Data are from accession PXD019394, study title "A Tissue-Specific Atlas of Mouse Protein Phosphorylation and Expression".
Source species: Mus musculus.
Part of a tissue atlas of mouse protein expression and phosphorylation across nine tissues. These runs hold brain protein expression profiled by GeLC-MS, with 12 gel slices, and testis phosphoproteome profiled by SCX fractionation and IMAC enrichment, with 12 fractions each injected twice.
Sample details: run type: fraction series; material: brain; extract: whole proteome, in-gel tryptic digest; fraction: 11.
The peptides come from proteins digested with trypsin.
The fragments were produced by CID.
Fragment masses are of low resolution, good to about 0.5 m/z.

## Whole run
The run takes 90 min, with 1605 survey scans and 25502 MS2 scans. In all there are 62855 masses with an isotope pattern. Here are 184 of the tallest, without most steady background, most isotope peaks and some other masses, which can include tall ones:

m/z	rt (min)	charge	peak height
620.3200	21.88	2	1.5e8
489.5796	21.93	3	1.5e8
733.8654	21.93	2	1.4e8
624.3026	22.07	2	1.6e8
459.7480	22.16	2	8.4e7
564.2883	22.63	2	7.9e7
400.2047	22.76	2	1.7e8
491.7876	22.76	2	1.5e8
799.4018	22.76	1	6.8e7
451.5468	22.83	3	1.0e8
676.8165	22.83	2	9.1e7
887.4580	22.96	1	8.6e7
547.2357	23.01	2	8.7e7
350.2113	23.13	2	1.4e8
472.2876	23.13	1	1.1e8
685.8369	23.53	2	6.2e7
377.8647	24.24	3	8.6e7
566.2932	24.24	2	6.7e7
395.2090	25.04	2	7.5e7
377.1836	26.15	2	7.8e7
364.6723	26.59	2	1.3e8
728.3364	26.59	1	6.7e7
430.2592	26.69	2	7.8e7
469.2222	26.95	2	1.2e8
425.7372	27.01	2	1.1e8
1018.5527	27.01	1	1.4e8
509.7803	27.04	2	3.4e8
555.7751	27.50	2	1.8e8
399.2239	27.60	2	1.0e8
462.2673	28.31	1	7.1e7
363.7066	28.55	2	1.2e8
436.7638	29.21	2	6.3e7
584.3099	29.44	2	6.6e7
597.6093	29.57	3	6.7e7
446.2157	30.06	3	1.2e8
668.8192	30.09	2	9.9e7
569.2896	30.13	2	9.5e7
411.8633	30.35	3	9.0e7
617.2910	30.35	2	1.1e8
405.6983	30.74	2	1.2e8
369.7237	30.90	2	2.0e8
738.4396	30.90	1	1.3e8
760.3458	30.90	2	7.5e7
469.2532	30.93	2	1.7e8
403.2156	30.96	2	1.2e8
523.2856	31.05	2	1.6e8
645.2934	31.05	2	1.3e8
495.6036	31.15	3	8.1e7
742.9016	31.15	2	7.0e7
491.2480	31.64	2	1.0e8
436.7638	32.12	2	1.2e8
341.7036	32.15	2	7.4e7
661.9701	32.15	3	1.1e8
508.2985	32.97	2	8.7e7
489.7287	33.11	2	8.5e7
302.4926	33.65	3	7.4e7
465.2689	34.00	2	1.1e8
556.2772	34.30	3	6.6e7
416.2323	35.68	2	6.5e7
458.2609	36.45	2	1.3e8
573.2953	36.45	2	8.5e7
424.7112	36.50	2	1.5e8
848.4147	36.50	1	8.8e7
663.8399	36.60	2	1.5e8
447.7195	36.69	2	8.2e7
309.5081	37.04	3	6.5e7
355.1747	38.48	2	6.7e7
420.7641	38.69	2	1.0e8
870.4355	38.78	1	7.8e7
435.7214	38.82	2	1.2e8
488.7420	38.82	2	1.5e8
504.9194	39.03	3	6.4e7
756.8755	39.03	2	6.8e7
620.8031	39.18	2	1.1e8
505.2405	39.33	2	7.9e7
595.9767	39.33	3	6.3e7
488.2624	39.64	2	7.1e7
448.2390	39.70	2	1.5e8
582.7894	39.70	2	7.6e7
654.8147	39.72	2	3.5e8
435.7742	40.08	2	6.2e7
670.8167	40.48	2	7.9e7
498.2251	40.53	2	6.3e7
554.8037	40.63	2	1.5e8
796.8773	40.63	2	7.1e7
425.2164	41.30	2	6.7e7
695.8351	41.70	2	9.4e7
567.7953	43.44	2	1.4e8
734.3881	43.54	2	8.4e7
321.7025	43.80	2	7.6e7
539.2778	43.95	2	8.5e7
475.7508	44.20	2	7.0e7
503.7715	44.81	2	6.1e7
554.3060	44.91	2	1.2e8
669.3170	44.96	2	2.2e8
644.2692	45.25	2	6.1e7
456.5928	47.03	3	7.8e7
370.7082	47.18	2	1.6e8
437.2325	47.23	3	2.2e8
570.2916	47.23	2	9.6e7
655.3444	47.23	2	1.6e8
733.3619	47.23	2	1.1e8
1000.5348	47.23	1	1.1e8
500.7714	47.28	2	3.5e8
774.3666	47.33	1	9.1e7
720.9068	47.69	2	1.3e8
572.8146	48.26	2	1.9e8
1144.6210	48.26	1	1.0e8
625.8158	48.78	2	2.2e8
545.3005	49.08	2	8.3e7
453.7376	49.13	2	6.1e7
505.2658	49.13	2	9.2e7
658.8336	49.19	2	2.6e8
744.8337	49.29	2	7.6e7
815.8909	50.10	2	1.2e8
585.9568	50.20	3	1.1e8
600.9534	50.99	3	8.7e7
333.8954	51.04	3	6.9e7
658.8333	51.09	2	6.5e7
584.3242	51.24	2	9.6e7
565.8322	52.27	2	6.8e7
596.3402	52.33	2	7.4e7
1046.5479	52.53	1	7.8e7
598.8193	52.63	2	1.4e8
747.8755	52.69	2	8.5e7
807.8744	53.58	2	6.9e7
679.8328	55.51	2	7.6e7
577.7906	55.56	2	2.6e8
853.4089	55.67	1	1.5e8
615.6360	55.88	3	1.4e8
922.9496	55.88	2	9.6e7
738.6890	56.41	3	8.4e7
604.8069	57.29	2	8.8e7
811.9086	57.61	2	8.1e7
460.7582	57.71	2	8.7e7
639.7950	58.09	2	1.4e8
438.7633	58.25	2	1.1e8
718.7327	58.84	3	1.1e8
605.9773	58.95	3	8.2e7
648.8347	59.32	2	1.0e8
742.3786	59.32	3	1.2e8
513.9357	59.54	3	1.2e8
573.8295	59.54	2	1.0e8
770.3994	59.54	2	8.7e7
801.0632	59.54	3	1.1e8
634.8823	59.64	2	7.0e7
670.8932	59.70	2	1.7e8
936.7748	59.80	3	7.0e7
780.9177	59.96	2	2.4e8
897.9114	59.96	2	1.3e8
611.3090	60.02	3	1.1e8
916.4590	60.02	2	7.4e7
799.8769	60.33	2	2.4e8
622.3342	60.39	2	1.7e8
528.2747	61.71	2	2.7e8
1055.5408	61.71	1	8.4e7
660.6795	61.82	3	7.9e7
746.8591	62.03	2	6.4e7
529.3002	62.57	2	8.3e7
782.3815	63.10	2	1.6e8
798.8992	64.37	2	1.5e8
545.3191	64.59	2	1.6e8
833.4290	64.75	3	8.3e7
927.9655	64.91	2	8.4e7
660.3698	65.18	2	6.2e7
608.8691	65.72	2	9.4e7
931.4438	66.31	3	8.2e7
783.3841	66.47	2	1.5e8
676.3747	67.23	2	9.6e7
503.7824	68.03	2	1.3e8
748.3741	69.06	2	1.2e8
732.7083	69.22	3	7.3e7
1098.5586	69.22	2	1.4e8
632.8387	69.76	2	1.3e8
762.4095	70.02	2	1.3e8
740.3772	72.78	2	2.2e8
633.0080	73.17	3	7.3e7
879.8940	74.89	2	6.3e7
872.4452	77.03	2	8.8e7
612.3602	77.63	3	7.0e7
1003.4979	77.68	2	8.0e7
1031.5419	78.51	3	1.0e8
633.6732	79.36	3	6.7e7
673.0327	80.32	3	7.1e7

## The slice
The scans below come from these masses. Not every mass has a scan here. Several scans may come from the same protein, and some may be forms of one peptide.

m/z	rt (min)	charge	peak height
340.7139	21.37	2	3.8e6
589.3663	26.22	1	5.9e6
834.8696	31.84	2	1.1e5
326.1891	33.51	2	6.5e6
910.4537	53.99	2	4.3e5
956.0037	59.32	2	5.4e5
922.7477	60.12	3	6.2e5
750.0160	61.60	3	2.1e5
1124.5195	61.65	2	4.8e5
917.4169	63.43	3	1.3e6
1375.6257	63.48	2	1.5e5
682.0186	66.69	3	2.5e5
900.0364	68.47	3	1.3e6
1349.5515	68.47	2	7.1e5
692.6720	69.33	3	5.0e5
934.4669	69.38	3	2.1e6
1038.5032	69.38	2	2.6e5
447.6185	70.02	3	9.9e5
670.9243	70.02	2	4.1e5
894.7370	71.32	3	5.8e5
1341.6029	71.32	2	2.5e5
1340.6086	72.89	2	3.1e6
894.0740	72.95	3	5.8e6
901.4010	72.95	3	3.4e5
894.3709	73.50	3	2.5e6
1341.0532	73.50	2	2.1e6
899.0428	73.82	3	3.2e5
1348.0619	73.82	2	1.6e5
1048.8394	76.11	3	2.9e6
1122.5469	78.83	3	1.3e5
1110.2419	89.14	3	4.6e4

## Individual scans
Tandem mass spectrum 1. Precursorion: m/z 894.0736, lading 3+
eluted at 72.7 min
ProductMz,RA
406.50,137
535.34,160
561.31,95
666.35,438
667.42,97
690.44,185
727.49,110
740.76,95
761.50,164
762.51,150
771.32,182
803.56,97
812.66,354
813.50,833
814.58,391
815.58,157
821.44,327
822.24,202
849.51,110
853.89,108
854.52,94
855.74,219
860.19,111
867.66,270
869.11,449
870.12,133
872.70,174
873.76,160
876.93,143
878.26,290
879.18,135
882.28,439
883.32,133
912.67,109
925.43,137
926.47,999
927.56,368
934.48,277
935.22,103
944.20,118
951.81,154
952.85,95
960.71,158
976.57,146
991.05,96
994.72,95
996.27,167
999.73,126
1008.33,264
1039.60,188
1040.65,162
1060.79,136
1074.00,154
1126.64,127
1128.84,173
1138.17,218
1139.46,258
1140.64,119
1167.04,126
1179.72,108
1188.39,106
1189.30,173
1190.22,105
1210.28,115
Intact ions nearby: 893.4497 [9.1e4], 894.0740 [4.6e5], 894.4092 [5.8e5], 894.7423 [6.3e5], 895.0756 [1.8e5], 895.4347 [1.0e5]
Assignments: 535.34 y(5), 666.35 y(6), 813.50 y(7), 926.47 y(8), 1039.60 y(9), 1126.64 y(10), 771.32 y(14) 2+, 960.71 y(17) 2+, 996.27 y(18) 2+, 1060.79 y(19) 2+, 561.31 b(5), 690.44 b(6), 761.50 b(7), 976.57 b(9), 1139.46 b(10), 821.44 b(15) 2+, 878.26 b(16) 2+, 934.48 b(17) 2+, 1008.33 b(18) 2+, 1138.17 b(20) 2+, 812.66 b(15)-H2O 2+, 869.11 b(16)-H2O 2+, 667.42 y(6) iso1, 814.58 y(7) iso1, 927.56 y(8) iso1, 1140.64 b(10) iso1
Interpretation: AVDFQEAQSYADDNSLLFMETSAK - 0.99
Protein: Ras-related protein Rab-5A (Rab5a, Q9CQD1)

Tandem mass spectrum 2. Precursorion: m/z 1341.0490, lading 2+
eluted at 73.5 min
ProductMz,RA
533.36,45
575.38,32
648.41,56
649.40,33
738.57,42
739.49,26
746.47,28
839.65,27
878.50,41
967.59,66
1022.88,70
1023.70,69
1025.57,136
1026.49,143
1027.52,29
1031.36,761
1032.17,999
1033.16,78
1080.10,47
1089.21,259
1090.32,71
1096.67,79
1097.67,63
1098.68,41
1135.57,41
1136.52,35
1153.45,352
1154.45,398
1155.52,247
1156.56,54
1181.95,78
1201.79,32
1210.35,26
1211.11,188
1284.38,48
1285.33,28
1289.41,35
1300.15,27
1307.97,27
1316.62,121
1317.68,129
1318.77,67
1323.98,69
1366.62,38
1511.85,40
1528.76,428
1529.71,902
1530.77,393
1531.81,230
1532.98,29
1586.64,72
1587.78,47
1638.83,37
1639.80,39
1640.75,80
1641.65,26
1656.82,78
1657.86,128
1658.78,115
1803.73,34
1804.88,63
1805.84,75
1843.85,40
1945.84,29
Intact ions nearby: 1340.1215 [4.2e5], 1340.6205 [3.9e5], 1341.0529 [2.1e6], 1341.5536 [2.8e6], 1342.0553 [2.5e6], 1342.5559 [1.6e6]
Assignments: 575.38 y(5), 738.57 y(6), 839.65 y(7), 967.59 y(8), 1096.67 y(9), 1316.62 y(11), 1528.76 y(13), 1656.82 y(14), 1803.73 y(15), 1031.36 y(17) 2+, 878.50 b(7), 1025.57 b(8), 1153.45 b(9), 1511.85 y(13)-NH3, 1638.83 y(14)-H2O, 1945.84 y(16)-H2O, 1135.57 b(9)-H2O, 739.49 y(6) iso1, 1097.67 y(9) iso1
Interpretation: DFGWDPC(cam)FQPDGYEQTYAEMPK - 0.99
Protein: Inosine triphosphate pyrophosphatase (Itpa, Q9D892)

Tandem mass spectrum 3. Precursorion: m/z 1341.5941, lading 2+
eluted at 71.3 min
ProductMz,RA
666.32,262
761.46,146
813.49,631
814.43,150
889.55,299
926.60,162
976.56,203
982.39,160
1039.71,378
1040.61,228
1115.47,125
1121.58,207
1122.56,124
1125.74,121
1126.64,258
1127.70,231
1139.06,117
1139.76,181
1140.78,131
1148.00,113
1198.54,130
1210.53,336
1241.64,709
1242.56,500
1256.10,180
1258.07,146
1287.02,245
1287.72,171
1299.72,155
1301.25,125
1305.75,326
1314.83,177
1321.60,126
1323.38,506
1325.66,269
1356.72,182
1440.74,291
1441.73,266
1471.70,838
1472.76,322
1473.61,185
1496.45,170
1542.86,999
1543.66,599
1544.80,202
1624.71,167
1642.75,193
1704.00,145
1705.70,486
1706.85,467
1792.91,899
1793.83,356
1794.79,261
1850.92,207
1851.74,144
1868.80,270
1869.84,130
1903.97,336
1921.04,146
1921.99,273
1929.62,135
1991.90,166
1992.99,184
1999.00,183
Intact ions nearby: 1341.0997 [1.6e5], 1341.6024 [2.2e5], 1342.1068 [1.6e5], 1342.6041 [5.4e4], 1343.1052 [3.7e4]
Assignments: 666.32 y(6), 813.49 y(7), 926.60 y(8), 1039.71 y(9), 1126.64 y(10), 1241.64 y(11), 1356.72 y(12), 1471.70 y(13), 1542.86 y(14), 1705.70 y(15), 1792.91 y(16), 1921.04 y(17), 1991.90 y(18), 1198.54 y(21) 2+, 1256.10 y(22) 2+, 1305.75 y(23) 2+, 761.46 b(7), 889.55 b(8), 976.56 b(9), 1139.76 b(10), 1210.53 b(11), 1325.66 b(12), 1440.74 b(13), 1642.75 b(15), 1868.80 b(17), 1121.58 b(10)-H2O, 1624.71 b(15)-H2O, 1850.92 b(17)-H2O, 1999.00 b(18)-NH3, 814.43 y(7) iso1, 1040.61 y(9) iso1, 1127.70 y(10) iso1, 1140.78 b(10) iso1, 1242.56 y(11) iso1, 1441.73 b(13) iso1, 1472.76 y(13) iso1, 1706.85 y(15) iso1, 1793.83 y(16) iso1, 1851.74 b(17)-H2O iso1, 1869.84 b(17) iso1, 1992.99 y(18) iso1
Interpretation: AVDFQEAQSYADDN(deam)SLLFMETSAK via the M+1 peak - 0.90
Protein: Ras-related protein Rab-5A (Rab5a, Q9CQD1)

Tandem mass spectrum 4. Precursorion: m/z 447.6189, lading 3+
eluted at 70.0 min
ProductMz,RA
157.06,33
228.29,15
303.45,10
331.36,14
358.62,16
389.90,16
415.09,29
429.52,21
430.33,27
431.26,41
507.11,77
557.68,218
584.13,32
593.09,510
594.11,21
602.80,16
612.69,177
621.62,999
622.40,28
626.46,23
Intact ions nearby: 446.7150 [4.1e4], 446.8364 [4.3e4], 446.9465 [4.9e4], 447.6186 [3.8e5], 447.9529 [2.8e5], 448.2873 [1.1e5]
Assignments: 507.11 y(8) 2+, 557.68 y(9) 2+, 593.09 y(10) 2+, 621.62 y(11) 2+, 228.29 b(3), 626.46 b(7), 612.69 y(11)-H2O 2+
Interpretation: VGATLALLWLKR - 0.99
Protein: Glycolipid transfer protein (Gltp, Q9JL62)

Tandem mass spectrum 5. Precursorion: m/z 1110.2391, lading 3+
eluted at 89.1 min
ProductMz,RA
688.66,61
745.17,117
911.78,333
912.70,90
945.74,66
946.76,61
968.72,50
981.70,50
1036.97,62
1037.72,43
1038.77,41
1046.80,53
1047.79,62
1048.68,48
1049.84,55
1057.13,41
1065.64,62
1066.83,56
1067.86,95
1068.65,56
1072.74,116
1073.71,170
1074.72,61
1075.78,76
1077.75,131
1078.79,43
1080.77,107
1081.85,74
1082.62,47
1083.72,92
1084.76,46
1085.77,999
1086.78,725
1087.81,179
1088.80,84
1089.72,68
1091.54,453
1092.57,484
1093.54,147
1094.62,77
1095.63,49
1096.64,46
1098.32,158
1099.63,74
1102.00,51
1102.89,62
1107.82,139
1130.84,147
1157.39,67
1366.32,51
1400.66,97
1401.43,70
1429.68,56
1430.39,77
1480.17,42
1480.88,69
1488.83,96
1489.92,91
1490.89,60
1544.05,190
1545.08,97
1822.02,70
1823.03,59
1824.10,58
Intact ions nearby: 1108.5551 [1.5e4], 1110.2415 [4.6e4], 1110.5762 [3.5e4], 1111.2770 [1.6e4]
Assignments: -
Interpretation: no peptide assigned

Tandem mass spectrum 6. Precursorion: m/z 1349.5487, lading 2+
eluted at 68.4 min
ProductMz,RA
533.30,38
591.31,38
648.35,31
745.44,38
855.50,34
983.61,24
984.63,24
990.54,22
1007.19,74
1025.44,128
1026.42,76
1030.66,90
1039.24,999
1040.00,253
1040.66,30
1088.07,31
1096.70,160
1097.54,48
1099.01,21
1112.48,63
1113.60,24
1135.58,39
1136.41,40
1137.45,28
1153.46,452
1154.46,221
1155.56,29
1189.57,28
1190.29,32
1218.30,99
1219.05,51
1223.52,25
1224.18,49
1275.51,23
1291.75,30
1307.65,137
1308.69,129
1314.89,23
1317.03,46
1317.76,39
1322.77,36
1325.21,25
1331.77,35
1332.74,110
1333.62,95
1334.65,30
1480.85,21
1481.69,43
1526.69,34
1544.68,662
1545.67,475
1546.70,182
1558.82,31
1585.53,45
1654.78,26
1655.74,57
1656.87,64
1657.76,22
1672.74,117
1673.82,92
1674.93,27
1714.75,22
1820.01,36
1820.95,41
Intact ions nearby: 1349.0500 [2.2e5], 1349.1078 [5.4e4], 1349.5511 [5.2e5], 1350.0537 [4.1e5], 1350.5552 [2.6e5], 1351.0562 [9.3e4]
Assignments: 591.31 y(5), 855.50 y(7), 983.61 y(8), 1112.48 y(9), 1275.51 y(10), 1332.74 y(11), 1544.68 y(13), 1672.74 y(14), 990.54 y(16) 2+, 1039.24 y(17) 2+, 1096.70 y(18) 2+, 1189.57 y(19) 2+, 1218.30 y(20) 2+, 1291.75 y(21) 2+, 1025.44 b(8), 1153.46 b(9), 1585.53 b(13), 1714.75 b(14), 1526.69 y(13)-H2O, 1654.78 y(14)-H2O, 1655.74 y(14)-NH3, 1135.58 b(9)-H2O, 1136.41 b(9)-NH3, 1026.42 b(8) iso1, 1113.60 y(9) iso1, 1137.45 b(9)-NH3 iso1, 1154.46 b(9) iso1, 1333.62 y(11) iso1, 1545.67 y(13) iso1, 1656.87 y(14)-NH3 iso1, 1673.82 y(14) iso1
Interpretation: DFGWDPC(cam)FQPDGYEQTYAEM(ox)PK via the M+1 peak - 0.99
Protein: Inosine triphosphate pyrophosphatase (Itpa, Q9D892)

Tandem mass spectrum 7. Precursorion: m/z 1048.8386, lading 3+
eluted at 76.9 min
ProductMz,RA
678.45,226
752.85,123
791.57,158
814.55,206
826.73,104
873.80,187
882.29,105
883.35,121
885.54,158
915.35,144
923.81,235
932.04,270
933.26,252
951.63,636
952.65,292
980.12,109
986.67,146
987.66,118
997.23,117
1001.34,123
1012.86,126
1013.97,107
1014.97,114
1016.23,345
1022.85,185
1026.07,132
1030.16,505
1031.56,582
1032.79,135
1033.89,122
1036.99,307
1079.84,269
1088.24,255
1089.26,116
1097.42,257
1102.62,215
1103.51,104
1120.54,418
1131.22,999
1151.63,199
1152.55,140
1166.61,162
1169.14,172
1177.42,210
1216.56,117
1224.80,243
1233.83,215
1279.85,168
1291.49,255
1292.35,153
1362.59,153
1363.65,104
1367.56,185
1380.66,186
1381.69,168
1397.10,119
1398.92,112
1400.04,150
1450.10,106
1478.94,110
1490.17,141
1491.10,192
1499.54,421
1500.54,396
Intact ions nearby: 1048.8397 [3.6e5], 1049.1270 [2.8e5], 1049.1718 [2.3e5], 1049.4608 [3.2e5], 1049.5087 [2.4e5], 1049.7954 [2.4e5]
Assignments: 678.45 y(6), 791.57 y(7), 951.63 y(8), 1151.63 y(10), 1279.85 y(11), 1380.66 y(12), 1030.16 y(27) 3+, 1362.59 b(12), 752.85 b(14) 2+, 826.73 b(15) 2+, 1400.04 b(25) 2+, 1499.54 b(27) 2+, 952.65 y(8) iso1, 1152.55 y(10) iso1, 1363.65 b(12) iso1, 1381.69 y(12) iso1
Interpretation: GQ(deam)FHEFQESTIGAAFLTQTVC(cam)LDDTTVK - 0.35; GQFHEFQ(deam)ESTIGAAFLTQTVC(cam)LDDTTVK - 0.30; GQFHEFQESTIGAAFLTQTVC(cam)LDDTTVK via the M+1 peak - 0.15
Protein: Ras-related protein Rab-5A (Rab5a, Q9CQD1), if the peptide is right

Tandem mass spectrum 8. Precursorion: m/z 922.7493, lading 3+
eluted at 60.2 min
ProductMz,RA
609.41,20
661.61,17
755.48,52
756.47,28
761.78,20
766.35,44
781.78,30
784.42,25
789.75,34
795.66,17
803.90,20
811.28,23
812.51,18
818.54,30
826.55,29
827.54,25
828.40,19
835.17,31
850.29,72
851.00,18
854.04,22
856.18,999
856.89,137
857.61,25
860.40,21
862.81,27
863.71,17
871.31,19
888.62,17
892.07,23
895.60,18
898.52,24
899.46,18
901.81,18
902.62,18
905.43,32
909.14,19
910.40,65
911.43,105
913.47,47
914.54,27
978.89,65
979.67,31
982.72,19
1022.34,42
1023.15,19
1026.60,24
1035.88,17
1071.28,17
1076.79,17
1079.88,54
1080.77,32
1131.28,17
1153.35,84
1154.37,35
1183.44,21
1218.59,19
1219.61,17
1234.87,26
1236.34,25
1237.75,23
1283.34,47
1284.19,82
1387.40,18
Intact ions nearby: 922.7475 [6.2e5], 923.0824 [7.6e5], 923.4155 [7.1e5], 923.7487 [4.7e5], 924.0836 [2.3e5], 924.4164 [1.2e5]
Assignments: 755.48 y(6), 826.55 y(7), 913.47 y(8), 1026.60 y(9), 978.89 y(18) 2+, 1022.34 y(19) 2+, 1079.88 y(20) 2+, 1153.35 y(21) 2+, 1234.87 y(22) 2+, 1283.34 y(23) 2+, 856.18 y(23) 3+, 609.41 b(5), 1284.19 b(24)-H2O 2+, 756.47 y(6) iso1, 914.54 y(8) iso1
Interpretation: SNPYM(ox)DSPQSIGFQATISAPHMHAY - 0.90
Protein: Protein-L-isoaspartate(D-aspartate) O-methyltransferase (Pcmt1, P23506)

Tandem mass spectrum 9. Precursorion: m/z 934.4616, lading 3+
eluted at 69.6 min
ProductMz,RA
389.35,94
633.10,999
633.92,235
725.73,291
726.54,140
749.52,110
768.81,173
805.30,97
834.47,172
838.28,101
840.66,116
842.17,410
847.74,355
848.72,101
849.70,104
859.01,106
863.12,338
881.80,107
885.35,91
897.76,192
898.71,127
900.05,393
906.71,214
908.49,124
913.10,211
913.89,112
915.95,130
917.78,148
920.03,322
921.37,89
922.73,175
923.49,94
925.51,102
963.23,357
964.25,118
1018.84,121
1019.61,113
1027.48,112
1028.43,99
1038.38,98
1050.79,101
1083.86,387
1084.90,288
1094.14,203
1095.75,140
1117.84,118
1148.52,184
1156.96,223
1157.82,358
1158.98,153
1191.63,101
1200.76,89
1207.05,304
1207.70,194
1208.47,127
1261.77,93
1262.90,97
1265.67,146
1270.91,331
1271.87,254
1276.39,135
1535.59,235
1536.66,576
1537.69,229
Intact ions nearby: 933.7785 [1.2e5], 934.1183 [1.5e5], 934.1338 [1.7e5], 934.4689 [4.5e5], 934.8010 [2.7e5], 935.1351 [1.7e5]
Assignments: 749.52 y(6), 633.10 y(10) 2+, 725.73 y(12) 2+, 863.12 y(14) 2+, 920.03 y(15) 2+, 1083.86 y(18) 2+, 1157.82 y(19) 2+, 1207.05 y(20) 2+, 805.30 y(20) 3+, 1270.91 y(21) 2+, 389.35 b(3), 847.74 b(14) 2+, 1095.75 b(18) 2+, 963.23 y(16) 2+ or b(8)
Interpretation: FIQVFLQSIC(cam)DGERDEN(deam)HPNLIR - 0.55; FIQVFLQ(deam)SIC(cam)DGERDENHPNLIR - 0.25; FIQVFLQSIC(cam)DGER(cit)DENHPNLIR - 0.05
Protein: Glycolipid transfer protein (Gltp, Q9JL62)

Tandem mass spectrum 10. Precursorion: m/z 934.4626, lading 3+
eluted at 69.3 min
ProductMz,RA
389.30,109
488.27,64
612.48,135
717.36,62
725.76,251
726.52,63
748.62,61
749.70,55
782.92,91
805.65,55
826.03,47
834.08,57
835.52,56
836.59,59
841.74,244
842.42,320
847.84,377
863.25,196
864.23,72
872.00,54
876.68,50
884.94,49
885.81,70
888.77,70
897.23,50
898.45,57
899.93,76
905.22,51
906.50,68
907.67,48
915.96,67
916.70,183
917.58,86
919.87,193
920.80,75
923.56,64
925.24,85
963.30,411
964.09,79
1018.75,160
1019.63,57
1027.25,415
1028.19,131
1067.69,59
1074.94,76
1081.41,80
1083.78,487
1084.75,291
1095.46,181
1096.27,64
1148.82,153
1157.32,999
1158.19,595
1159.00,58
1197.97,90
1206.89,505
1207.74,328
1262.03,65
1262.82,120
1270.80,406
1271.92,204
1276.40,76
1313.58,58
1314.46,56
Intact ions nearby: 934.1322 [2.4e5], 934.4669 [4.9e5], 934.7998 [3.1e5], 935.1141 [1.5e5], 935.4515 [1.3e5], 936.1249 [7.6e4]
Assignments: 612.48 y(5), 725.76 y(12) 2+, 863.25 y(14) 2+, 919.87 y(15) 2+, 1083.78 y(18) 2+, 1157.32 y(19) 2+, 1206.89 y(20) 2+, 389.30 b(3), 488.27 b(4), 748.62 b(6), 905.22 b(15) 2+, 1027.25 b(17) 2+, 1095.46 b(18) 2+, 1148.82 y(19)-H2O 2+, 847.84 b(14) 2+ or y(21) 3+, 963.30 y(16) 2+ or b(8)
Interpretation: FIQVFLQSIC(cam)DGERDEN(deam)HPNLIR - 0.65; FIQVFLQ(deam)SIC(cam)DGERDENHPNLIR - 0.20
Protein: Glycolipid transfer protein (Gltp, Q9JL62)

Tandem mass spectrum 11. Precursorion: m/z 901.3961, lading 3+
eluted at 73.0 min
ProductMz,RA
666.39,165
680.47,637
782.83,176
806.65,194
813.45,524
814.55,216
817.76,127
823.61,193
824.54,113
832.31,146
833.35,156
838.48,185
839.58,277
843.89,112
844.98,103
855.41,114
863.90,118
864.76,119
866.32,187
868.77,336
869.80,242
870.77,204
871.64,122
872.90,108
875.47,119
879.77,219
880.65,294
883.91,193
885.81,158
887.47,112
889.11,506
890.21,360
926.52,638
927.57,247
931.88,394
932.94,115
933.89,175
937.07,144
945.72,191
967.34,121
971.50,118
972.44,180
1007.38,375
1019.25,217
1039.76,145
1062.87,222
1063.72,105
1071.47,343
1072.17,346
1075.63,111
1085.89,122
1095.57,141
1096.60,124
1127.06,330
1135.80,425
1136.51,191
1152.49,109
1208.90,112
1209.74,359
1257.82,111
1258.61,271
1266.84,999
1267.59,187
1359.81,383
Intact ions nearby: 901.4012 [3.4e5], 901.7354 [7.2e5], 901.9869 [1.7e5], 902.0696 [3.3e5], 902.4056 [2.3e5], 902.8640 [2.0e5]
Against scan 1, the neutral mass is about 21.97 Da heavier. Recurring here: scan 1's y(6), y(7), y(8) and y(9). Shifted by that mass, divided by the ion's charge: that scan's b(15) 2+ to 832.31, b(16) 2+ to 889.11, b(17) 2+ to 945.72, b(18) 2+ to 1019.25, y(17) 2+ to 971.50.
Assignments: 666.39 y(6), 813.45 y(7), 926.52 y(8), 1039.76 y(9), 863.90 y(15) 2+, 971.50 y(17) 2+, 1007.38 y(18) 2+, 1071.47 y(19) 2+, 1135.80 y(20) 2+, 1266.84 y(22) 2+, 832.31 b(15) 2+, 889.11 b(16) 2+, 945.72 b(17) 2+, 1019.25 b(18) 2+, 814.55 y(7) iso1, 927.57 y(8) iso1
Interpretation: AVDFQEAQSYADDNSLLFMETSAK + a sodium ion in place of a proton (+21.982 Da) (site open) - 0.90
Protein: Ras-related protein Rab-5A (Rab5a, Q9CQD1)

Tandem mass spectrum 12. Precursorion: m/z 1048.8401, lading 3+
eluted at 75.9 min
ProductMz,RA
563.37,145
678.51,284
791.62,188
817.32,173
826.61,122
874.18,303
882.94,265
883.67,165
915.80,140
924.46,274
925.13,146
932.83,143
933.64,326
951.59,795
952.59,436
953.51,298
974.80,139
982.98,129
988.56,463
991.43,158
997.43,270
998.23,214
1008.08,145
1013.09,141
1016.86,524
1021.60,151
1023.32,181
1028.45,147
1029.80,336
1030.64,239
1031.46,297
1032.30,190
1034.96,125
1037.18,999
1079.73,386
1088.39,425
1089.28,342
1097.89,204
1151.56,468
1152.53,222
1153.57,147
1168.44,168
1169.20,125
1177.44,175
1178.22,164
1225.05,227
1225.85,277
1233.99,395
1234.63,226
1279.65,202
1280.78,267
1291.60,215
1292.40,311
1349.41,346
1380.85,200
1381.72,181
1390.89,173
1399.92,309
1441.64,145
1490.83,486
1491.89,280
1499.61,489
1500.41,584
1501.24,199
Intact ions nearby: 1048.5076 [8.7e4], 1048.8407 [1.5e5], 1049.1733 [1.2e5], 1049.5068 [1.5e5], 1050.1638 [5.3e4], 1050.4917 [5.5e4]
Assignments: 563.37 y(5), 678.51 y(6), 791.62 y(7), 951.59 y(8), 1151.56 y(10), 1279.65 y(11), 1380.85 y(12), 826.61 b(15) 2+, 933.64 b(17) 2+, 1097.89 b(20) 2+, 1233.99 b(22) 2+, 1291.60 b(23) 2+, 1349.41 b(24) 2+, 1399.92 b(25) 2+, 1499.61 b(27) 2+, 874.18 b(16)-H2O 2+, 1390.89 b(25)-H2O 2+, 1490.83 b(27)-H2O 2+, 952.59 y(8) iso1, 1152.53 y(10) iso1, 1381.72 y(12) iso1
Interpretation: GQ(deam)FHEFQESTIGAAFLTQTVC(cam)LDDTTVK - 0.30; GQFHEFQ(deam)ESTIGAAFLTQTVC(cam)LDDTTVK - 0.30; GQFHEFQESTIGAAFLTQ(deam)TVC(cam)LDDTTVK - 0.10; GQFHEFQESTIGAAFLTQTVC(cam)LDDTTVK via the M+1 peak - 0.05
Protein: Ras-related protein Rab-5A (Rab5a, Q9CQD1), if the peptide is right

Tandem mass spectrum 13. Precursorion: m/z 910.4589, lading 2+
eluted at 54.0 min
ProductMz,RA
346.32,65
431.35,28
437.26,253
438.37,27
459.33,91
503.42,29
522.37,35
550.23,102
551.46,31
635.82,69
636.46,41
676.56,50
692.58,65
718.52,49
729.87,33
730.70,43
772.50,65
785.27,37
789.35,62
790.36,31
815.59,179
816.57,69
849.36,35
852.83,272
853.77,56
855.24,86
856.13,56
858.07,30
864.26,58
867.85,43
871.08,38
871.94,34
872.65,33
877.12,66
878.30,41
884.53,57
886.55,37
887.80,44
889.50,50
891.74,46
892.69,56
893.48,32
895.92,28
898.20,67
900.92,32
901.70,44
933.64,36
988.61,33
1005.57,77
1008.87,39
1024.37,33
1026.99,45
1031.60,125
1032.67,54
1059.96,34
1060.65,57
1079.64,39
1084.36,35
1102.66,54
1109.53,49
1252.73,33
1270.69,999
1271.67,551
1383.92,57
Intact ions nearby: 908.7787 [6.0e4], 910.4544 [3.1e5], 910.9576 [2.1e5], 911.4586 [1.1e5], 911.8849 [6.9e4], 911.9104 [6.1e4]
Assignments: 503.42 y(4), 815.59 y(7), 1031.60 y(9), 1270.69 y(12), 1383.92 y(13), 437.26 b(3), 550.23 b(4), 789.35 b(7), 1005.57 b(9), 1252.73 y(12)-H2O, 886.55 b(8)-H2O, 522.37 a(4), 438.37 b(3) iso1, 790.36 b(7) iso1, 816.57 y(7) iso1, 1032.67 y(9) iso1, 1271.67 y(12) iso1
Interpretation: YLC(cam)IPAADTPSQNLTR - 0.90
Protein: Dual specificity protein phosphatase 22 (Dusp22, Q99N11)

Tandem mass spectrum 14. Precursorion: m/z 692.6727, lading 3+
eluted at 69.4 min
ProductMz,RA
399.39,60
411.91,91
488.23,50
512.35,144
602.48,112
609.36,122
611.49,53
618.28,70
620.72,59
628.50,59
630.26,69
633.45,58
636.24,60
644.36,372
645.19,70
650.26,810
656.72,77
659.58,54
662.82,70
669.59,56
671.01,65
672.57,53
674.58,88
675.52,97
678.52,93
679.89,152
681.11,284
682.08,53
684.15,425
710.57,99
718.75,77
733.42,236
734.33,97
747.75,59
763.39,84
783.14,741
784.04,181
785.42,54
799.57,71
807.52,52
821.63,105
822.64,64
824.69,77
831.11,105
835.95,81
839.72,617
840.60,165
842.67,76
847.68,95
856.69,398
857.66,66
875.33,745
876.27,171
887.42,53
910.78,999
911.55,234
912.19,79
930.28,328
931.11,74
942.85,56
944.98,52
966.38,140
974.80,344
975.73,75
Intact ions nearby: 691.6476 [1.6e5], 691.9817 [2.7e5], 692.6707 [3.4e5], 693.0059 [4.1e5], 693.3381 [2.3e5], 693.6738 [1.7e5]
Assignments: 609.36 y(5), 602.48 y(10) 2+, 684.15 y(11) 2+, 733.42 y(12) 2+, 783.14 y(13) 2+, 839.72 y(14) 2+, 875.33 y(15) 2+, 910.78 y(16) 2+, 974.80 y(17) 2+, 399.39 b(5), 512.35 b(6), 611.49 b(7), 710.57 b(8)
Interpretation: GAQAAIVVYDITNEESFAR and a sodium ion in place of a proton (+21.982 Da), position not fixed by the fragments - 0.90
Protein: Ras-related protein Rab-5A (Rab5a, Q9CQD1)

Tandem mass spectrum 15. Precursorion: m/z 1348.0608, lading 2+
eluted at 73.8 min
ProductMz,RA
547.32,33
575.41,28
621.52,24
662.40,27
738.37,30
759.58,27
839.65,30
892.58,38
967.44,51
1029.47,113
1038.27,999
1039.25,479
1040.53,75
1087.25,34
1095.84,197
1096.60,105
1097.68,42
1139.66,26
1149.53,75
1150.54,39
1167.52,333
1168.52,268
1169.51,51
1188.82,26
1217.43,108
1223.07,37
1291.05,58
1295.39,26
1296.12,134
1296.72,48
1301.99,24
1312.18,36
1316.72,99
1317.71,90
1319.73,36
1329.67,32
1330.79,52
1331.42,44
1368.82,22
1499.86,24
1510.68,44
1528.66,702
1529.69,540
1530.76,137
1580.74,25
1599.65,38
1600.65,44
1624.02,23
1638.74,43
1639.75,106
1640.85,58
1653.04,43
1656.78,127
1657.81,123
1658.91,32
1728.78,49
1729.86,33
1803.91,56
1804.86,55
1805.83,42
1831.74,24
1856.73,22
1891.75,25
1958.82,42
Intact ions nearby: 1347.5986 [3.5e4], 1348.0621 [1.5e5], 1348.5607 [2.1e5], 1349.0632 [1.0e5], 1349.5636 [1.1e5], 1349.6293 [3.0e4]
Against scan 2, the neutral mass is about 14.02 Da heavier. The peaks in common include that scan's y(5), y(6), y(7), y(8), y(11), y(13), y(14) and y(15). Moved by the same mass, divided by the ion's charge: scan 2's b(7) to 892.58, b(9) to 1167.52, y(17) 2+ to 1038.27.
Assignments: 575.41 y(5), 738.37 y(6), 839.65 y(7), 967.44 y(8), 1316.72 y(11), 1528.66 y(13), 1656.78 y(14), 1803.91 y(15), 1038.27 y(17) 2+, 1095.84 y(18) 2+, 1188.82 y(19) 2+, 1217.43 y(20) 2+, 892.58 b(7), 1167.52 b(9), 1599.65 b(13), 1728.78 b(14), 1856.73 b(15), 1510.68 y(13)-H2O, 1638.74 y(14)-H2O, 1639.75 y(14)-NH3, 1149.53 b(9)-H2O, 1139.66 a(9), 1168.52 b(9) iso1, 1317.71 y(11) iso1, 1529.69 y(13) iso1, 1600.65 b(13) iso1, 1640.85 y(14)-NH3 iso1, 1657.81 y(14) iso1, 1729.86 b(14) iso1, 1804.86 y(15) iso1
Interpretation: DFGWDPC(pam)FQPDGYEQTYAEMPK - 0.75
Protein: Inosine triphosphate pyrophosphatase (Itpa, Q9D892), if the peptide is right

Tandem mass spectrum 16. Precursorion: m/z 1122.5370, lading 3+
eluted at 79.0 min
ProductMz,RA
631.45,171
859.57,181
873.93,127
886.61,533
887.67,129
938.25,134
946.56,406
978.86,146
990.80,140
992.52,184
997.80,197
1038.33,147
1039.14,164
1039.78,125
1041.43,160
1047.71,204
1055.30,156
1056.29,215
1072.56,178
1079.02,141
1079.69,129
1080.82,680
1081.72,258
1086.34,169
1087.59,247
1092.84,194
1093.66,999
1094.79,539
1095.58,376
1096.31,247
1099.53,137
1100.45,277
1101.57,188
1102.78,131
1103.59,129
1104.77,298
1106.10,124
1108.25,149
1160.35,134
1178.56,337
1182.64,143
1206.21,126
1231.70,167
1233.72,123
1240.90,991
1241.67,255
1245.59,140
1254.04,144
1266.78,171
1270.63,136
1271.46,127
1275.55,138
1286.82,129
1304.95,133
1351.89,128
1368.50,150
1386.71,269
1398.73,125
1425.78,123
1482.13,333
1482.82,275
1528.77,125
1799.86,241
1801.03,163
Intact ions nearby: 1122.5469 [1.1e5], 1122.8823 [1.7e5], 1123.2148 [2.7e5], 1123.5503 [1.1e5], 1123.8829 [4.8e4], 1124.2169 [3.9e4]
Assignments: 631.45 y(5), 859.57 y(7), 946.56 y(8), 1093.66 y(9), 990.80 y(19) 2+, 1092.84 y(21) 2+, 1240.90 y(24) 2+, 1304.95 y(25) 2+, 886.61 b(8), 1182.64 b(11), 1386.71 b(13), 1528.77 b(15), 1799.86 b(18), 1087.59 b(22) 2+, 1368.50 b(27) 2+, 1482.13 b(29) 2+, 1231.70 y(24)-H2O 2+, 887.67 b(8) iso1, 1094.79 y(9) iso1, 1801.03 b(18) iso1
Interpretation: GLEPVDFQPQAGFAADGVESGTVFSDINLQEK - 0.90
Protein: CXXC motif containing zinc binding protein (Czib, Q8BHG2)

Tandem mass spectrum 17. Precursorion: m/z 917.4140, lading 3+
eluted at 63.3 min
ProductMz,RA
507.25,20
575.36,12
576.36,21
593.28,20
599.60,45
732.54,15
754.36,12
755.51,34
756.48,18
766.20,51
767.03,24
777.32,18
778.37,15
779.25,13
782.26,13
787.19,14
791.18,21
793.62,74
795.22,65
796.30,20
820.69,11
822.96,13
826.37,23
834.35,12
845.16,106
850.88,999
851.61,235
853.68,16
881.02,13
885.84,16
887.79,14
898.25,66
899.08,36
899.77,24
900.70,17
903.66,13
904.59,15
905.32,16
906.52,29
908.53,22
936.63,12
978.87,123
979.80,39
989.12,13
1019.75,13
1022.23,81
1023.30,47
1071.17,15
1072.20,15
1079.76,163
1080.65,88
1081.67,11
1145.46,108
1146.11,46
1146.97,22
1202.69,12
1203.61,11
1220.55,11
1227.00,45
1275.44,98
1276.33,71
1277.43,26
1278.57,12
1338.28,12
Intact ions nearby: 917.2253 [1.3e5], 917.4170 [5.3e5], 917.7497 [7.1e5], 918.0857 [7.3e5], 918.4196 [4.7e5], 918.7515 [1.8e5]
Compared with scan 8, the neutral mass is about 16.01 Da lighter. Recurring here: that scan's y(7), y(18) 2+, y(19) 2+ and y(20) 2+. Shifted by that mass, divided by the ion's charge: scan 8's b(5) to 593.28, y(21) 2+ to 1145.46, y(23) 2+ to 1275.44, y(23) 3+ to 850.88.
Assignments: 826.37 y(7), 978.87 y(18) 2+, 1022.23 y(19) 2+, 1079.76 y(20) 2+, 1145.46 y(21) 2+, 1275.44 y(23) 2+, 850.88 y(23) 3+, 593.28 b(5), 795.22 b(7), 796.30 b(7) iso1
Interpretation: SNPYMDSPQSIGFQATISAPHMHAY - 0.90
Protein: Protein-L-isoaspartate(D-aspartate) O-methyltransferase (Pcmt1, P23506)

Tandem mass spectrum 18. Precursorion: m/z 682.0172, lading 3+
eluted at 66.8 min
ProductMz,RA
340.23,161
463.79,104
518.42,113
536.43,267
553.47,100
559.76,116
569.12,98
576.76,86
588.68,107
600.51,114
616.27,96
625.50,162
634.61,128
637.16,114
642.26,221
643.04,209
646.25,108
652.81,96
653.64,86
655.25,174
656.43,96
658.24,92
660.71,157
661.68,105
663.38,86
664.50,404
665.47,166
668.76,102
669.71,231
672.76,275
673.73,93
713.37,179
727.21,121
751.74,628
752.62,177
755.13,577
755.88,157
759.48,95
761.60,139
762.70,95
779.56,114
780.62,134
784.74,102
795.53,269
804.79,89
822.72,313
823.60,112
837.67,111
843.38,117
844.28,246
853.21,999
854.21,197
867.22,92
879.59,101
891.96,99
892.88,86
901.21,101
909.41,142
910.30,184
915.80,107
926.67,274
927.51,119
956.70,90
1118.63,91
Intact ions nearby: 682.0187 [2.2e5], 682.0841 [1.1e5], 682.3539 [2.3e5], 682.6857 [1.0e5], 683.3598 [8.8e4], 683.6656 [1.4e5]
Assignments: 553.47 y(4), 795.53 y(6), 926.67 y(7), 755.13 y(14) 2+, 804.79 y(15) 2+, 853.21 y(16) 2+, 340.23 b(3), 536.43 b(5), 761.60 b(8), 1118.63 b(12), 625.50 b(13) 2+, 891.96 b(17) 2+, 518.42 b(5)-H2O, 909.41 y(17) 2+ or y(7)-NH3, 927.51 y(7) iso1
Interpretation: LILPVGPAGGN(deam)QMLEQYDK - 0.65; LILPVGPAGGNQ(deam)MLEQYDK - 0.25
Protein: Protein-L-isoaspartate(D-aspartate) O-methyltransferase (Pcmt1, P23506)

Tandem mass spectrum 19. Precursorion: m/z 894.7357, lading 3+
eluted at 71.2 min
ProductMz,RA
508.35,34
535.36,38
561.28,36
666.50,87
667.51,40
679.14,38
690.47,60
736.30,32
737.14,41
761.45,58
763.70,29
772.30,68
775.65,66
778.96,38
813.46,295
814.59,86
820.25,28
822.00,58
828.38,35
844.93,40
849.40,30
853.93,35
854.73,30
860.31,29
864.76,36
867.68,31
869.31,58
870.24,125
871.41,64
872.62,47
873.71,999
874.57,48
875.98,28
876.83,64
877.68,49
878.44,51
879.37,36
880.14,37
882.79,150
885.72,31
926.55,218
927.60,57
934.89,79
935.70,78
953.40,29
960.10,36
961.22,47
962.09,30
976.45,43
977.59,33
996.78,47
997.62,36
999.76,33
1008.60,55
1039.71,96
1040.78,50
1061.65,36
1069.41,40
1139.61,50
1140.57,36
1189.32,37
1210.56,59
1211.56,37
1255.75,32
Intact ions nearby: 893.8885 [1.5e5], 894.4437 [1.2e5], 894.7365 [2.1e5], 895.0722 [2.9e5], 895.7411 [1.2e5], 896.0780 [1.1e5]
Assignments: 535.36 y(5), 666.50 y(6), 813.46 y(7), 926.55 y(8), 1039.71 y(9), 561.28 b(5), 690.47 b(6), 761.45 b(7), 976.45 b(9), 1139.61 b(10), 1210.56 b(11), 667.51 y(6) iso1, 814.59 y(7) iso1, 927.60 y(8) iso1, 977.59 b(9) iso1, 1040.78 y(9) iso1, 1140.57 b(10) iso1, 1211.56 b(11) iso1
Interpretation: AVDFQEAQSYADDN(deam)SLLFMETSAK via the M+1 peak - 0.85
Protein: Ras-related protein Rab-5A (Rab5a, Q9CQD1)

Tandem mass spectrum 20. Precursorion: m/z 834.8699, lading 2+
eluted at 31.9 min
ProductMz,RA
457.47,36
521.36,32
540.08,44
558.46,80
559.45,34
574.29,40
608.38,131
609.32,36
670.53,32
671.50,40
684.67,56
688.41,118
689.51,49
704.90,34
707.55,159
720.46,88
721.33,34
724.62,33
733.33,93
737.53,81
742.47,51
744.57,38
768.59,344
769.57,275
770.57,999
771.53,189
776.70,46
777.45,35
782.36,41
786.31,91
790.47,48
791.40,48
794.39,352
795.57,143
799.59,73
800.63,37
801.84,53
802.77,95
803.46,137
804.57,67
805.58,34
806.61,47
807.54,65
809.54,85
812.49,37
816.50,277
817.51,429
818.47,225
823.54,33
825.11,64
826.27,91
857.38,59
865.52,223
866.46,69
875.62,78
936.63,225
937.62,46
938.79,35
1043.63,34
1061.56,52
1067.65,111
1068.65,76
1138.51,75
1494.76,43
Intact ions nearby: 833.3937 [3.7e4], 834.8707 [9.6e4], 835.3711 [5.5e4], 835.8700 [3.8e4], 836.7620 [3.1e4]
Assignments: 521.36 y(4), 608.38 y(5), 737.53 y(6), 794.39 y(7), 865.52 y(8), 936.63 y(9), 1067.65 y(10), 1138.51 y(11), 733.33 b(8), 875.62 b(10), 1061.56 b(12), 1494.76 b(16), 720.46 y(6)-NH3, 777.45 y(7)-NH3, 786.31 b(9)-H2O, 857.38 b(10)-H2O, 1043.63 b(12)-H2O, 574.29 a(7), 826.27 precursor-H2O 2+, 609.32 y(5) iso1, 721.33 y(6)-NH3 iso1, 795.57 y(7) iso1, 866.46 y(8) iso1, 937.62 y(9) iso1, 1068.65 y(10) iso1
Interpretation: VSEGSAAMAAGESM(ox)AQR - 0.99
Protein: Oligoribonuclease, mitochondrial (Rexo2, Q9D8S4)

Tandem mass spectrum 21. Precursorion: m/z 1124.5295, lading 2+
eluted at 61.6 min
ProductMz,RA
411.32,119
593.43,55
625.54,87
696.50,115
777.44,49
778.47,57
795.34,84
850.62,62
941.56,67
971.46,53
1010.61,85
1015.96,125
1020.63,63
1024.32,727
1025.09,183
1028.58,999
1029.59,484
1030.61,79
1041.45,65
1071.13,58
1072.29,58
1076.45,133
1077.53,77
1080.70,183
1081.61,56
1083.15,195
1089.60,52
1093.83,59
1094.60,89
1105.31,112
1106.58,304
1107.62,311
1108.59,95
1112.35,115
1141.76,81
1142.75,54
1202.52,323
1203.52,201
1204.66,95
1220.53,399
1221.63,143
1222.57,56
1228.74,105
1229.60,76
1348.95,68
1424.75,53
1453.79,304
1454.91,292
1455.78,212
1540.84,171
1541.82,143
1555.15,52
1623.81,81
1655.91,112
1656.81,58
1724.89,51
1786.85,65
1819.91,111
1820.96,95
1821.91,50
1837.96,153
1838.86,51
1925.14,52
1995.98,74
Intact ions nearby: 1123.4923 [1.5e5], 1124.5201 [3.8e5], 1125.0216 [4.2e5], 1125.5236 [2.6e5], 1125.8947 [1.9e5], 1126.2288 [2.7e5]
Against scan 17, this peptide measures about 502.18 Da lighter. The peaks in common include that scan's b(5) and b(7). Shifted by that mass, divided by the ion's charge: that scan's y(23) 2+ to 1024.32 (y(19) 2+ here).
Assignments: 411.32 y(4), 625.54 y(6), 696.50 y(7), 971.46 y(9), 1028.58 y(10), 1141.76 y(11), 1228.74 y(12), 1453.79 y(14), 1540.84 y(15), 1655.91 y(16), 1786.85 y(17), 1024.32 y(19) 2+, 593.43 b(5), 795.34 b(7), 1020.63 b(9), 1107.62 b(10), 1220.53 b(11), 1424.75 b(13), 1623.81 b(15), 1724.89 b(16), 1837.96 b(17), 1925.14 b(18), 1995.98 b(19), 1010.61 y(10)-H2O, 777.44 b(7)-H2O, 778.47 b(7)-NH3, 1089.60 b(10)-H2O, 1202.52 b(11)-H2O, 1819.91 b(17)-H2O, 1029.59 y(10) iso1, 1108.59 b(10) iso1, 1142.75 y(11) iso1, 1203.52 b(11)-H2O iso1, 1221.63 b(11) iso1, 1229.60 y(12) iso1, 1454.91 y(14) iso1, 1541.82 y(15) iso1, 1656.81 y(16) iso1, 1838.86 b(17) iso1
Interpretation: SNPYMDSPQSIGFQATISAPH - 0.90
Protein: Protein-L-isoaspartate(D-aspartate) O-methyltransferase (Pcmt1, P23506)

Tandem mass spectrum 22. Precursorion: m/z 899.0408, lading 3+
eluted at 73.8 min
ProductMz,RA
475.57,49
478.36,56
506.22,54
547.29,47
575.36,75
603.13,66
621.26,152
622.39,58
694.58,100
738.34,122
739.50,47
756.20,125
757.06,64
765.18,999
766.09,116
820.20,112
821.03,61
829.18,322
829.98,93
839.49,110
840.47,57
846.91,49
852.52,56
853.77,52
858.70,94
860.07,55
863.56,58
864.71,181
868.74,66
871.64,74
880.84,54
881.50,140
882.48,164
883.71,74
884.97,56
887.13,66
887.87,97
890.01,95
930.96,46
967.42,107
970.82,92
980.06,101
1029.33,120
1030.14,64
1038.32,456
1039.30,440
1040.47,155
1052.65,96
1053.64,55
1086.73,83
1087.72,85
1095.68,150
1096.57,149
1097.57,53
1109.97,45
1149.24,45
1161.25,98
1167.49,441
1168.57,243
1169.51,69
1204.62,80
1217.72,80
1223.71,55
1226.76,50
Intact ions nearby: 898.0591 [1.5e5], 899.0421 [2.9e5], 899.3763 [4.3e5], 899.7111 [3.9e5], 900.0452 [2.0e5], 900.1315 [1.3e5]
Assignments: 575.36 y(5), 738.34 y(6), 839.49 y(7), 967.42 y(8), 765.18 y(13) 2+, 829.18 y(14) 2+, 1038.32 y(17) 2+, 1095.68 y(18) 2+, 506.22 b(4), 621.26 b(5), 1167.49 b(9), 1161.25 b(19) 2+, 622.39 b(5) iso1, 739.50 y(6) iso1, 840.47 y(7) iso1, 1168.57 b(9) iso1
Interpretation: DFGWDPC(pam)FQPDGYEQTYAEMPK - 0.40
Protein: Inosine triphosphate pyrophosphatase (Itpa, Q9D892), if the peptide is right

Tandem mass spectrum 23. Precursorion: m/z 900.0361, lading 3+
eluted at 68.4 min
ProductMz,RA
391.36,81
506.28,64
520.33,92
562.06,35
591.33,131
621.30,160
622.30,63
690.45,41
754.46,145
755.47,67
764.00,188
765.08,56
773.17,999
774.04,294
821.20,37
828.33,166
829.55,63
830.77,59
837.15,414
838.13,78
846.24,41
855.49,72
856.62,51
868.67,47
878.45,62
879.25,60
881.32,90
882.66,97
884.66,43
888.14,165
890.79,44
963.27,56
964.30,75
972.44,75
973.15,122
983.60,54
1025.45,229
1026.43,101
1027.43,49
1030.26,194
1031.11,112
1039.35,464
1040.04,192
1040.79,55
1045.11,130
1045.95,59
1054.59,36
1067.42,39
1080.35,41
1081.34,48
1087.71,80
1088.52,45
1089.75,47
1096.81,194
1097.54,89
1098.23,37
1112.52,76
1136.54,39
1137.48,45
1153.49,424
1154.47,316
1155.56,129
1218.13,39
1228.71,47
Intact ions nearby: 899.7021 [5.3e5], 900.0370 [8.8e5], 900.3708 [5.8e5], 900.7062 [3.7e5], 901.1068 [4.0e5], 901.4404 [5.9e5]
Assignments: 391.36 y(3), 520.33 y(4), 591.33 y(5), 754.46 y(6), 855.49 y(7), 983.60 y(8), 1112.52 y(9), 773.17 y(13) 2+, 837.15 y(14) 2+, 1039.35 y(17) 2+, 1096.81 y(18) 2+, 1218.13 y(20) 2+, 506.28 b(4), 621.30 b(5), 878.45 b(7), 1025.45 b(8), 1153.49 b(9), 972.44 b(16) 2+, 764.00 y(13)-H2O 2+, 1087.71 y(18)-H2O 2+, 1136.54 b(9)-NH3, 1045.11 b(17)-H2O 2+, 622.30 b(5) iso1, 755.47 y(6) iso1, 856.62 y(7) iso1, 1026.43 b(8) iso1, 1154.47 b(9) iso1
Interpretation: DFGWDPC(cam)FQPDGYEQTYAEM(ox)PK via the M+1 peak - 0.75; DFGWDPC(cam)FQ(deam)PDGYEQTYAEM(ox)PK - 0.20
Protein: Inosine triphosphate pyrophosphatase (Itpa, Q9D892)

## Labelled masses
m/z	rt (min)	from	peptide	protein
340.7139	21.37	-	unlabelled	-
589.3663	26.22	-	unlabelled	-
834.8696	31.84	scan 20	VSEGSAAMAAGESM(ox)AQR	Rexo2
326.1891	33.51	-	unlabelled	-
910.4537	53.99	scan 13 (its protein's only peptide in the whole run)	YLC(cam)IPAADTPSQNLTR	Dusp22 (rests on one peptide)
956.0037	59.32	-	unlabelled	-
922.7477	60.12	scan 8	SNPYM(ox)DSPQSIGFQATISAPHMHAY	Pcmt1
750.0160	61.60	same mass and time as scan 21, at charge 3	SNPYMDSPQSIGFQATISAPH	Pcmt1
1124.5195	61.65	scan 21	SNPYMDSPQSIGFQATISAPH	Pcmt1
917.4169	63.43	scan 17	SNPYMDSPQSIGFQATISAPHMHAY	Pcmt1
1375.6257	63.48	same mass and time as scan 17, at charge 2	SNPYMDSPQSIGFQATISAPHMHAY	Pcmt1
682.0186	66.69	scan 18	LILPVGPAGGN(deam)QMLEQYDK (site uncertain)	Pcmt1
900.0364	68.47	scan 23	DFGWDPC(cam)FQPDGYEQTYAEM(ox)PK via the M+1 peak (uncertain)	Itpa
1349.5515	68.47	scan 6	DFGWDPC(cam)FQPDGYEQTYAEM(ox)PK via the M+1 peak	Itpa
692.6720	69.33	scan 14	GAQAAIVVYDITNEESFAR plus a sodium ion in place of a proton (+21.982 Da), site not determined	Rab5a
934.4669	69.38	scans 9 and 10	FIQVFLQSIC(cam)DGERDEN(deam)HPNLIR (site uncertain)	Gltp
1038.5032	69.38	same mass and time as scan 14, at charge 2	GAQAAIVVYDITNEESFAR + a sodium ion in place of a proton (+21.982 Da) (site open)	Rab5a
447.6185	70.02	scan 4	VGATLALLWLKR	Gltp
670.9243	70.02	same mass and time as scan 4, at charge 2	VGATLALLWLKR	Gltp
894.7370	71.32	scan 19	AVDFQEAQSYADDN(deam)SLLFMETSAK via the M+1 peak	Rab5a
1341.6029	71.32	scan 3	AVDFQEAQSYADDN(deam)SLLFMETSAK via the M+1 peak	Rab5a
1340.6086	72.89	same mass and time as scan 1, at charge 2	AVDFQEAQSYADDNSLLFMETSAK	Rab5a
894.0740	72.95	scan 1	AVDFQEAQSYADDNSLLFMETSAK	Rab5a
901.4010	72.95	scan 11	AVDFQEAQSYADDNSLLFMETSAK, carrying a sodium ion in place of a proton (+21.982 Da) at an undetermined site	Rab5a
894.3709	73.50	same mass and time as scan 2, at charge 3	DFGWDPC(cam)FQPDGYEQTYAEMPK	Itpa
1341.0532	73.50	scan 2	DFGWDPC(cam)FQPDGYEQTYAEMPK	Itpa
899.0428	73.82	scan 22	DFGWDPC(pam)FQPDGYEQTYAEMPK (only a guess)	Itpa, if the peptide is right
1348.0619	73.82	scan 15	DFGWDPC(pam)FQPDGYEQTYAEMPK (uncertain)	Itpa, if the peptide is right
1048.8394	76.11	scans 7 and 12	GQ(deam)FHEFQESTIGAAFLTQTVC(cam)LDDTTVK (only a guess)	Rab5a, if the peptide is right
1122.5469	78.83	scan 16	GLEPVDFQPQAGFAADGVESGTVFSDINLQEK	Czib
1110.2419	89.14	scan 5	unlabelled	-

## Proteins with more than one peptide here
- Scans 1, 3, 11, 14 and 19: 2 peptides of Ras-related protein Rab-5A (Rab5a, Q9CQD1). These scans cover residues 92-110 and 142-165 of its 215 residues. Scans 7 and 12 may belong here too.
- Scans 4, 9 and 10: 2 peptides of Glycolipid transfer protein (Gltp, Q9JL62). These scans cover residues 88-99 and 103-125 of its 209 residues.
- Scans 8, 17, 18 and 21: 3 peptides of Protein-L-isoaspartate(D-aspartate) O-methyltransferase (Pcmt1, P23506). These scans cover residues 43-67 and 179-197 of its 227 residues.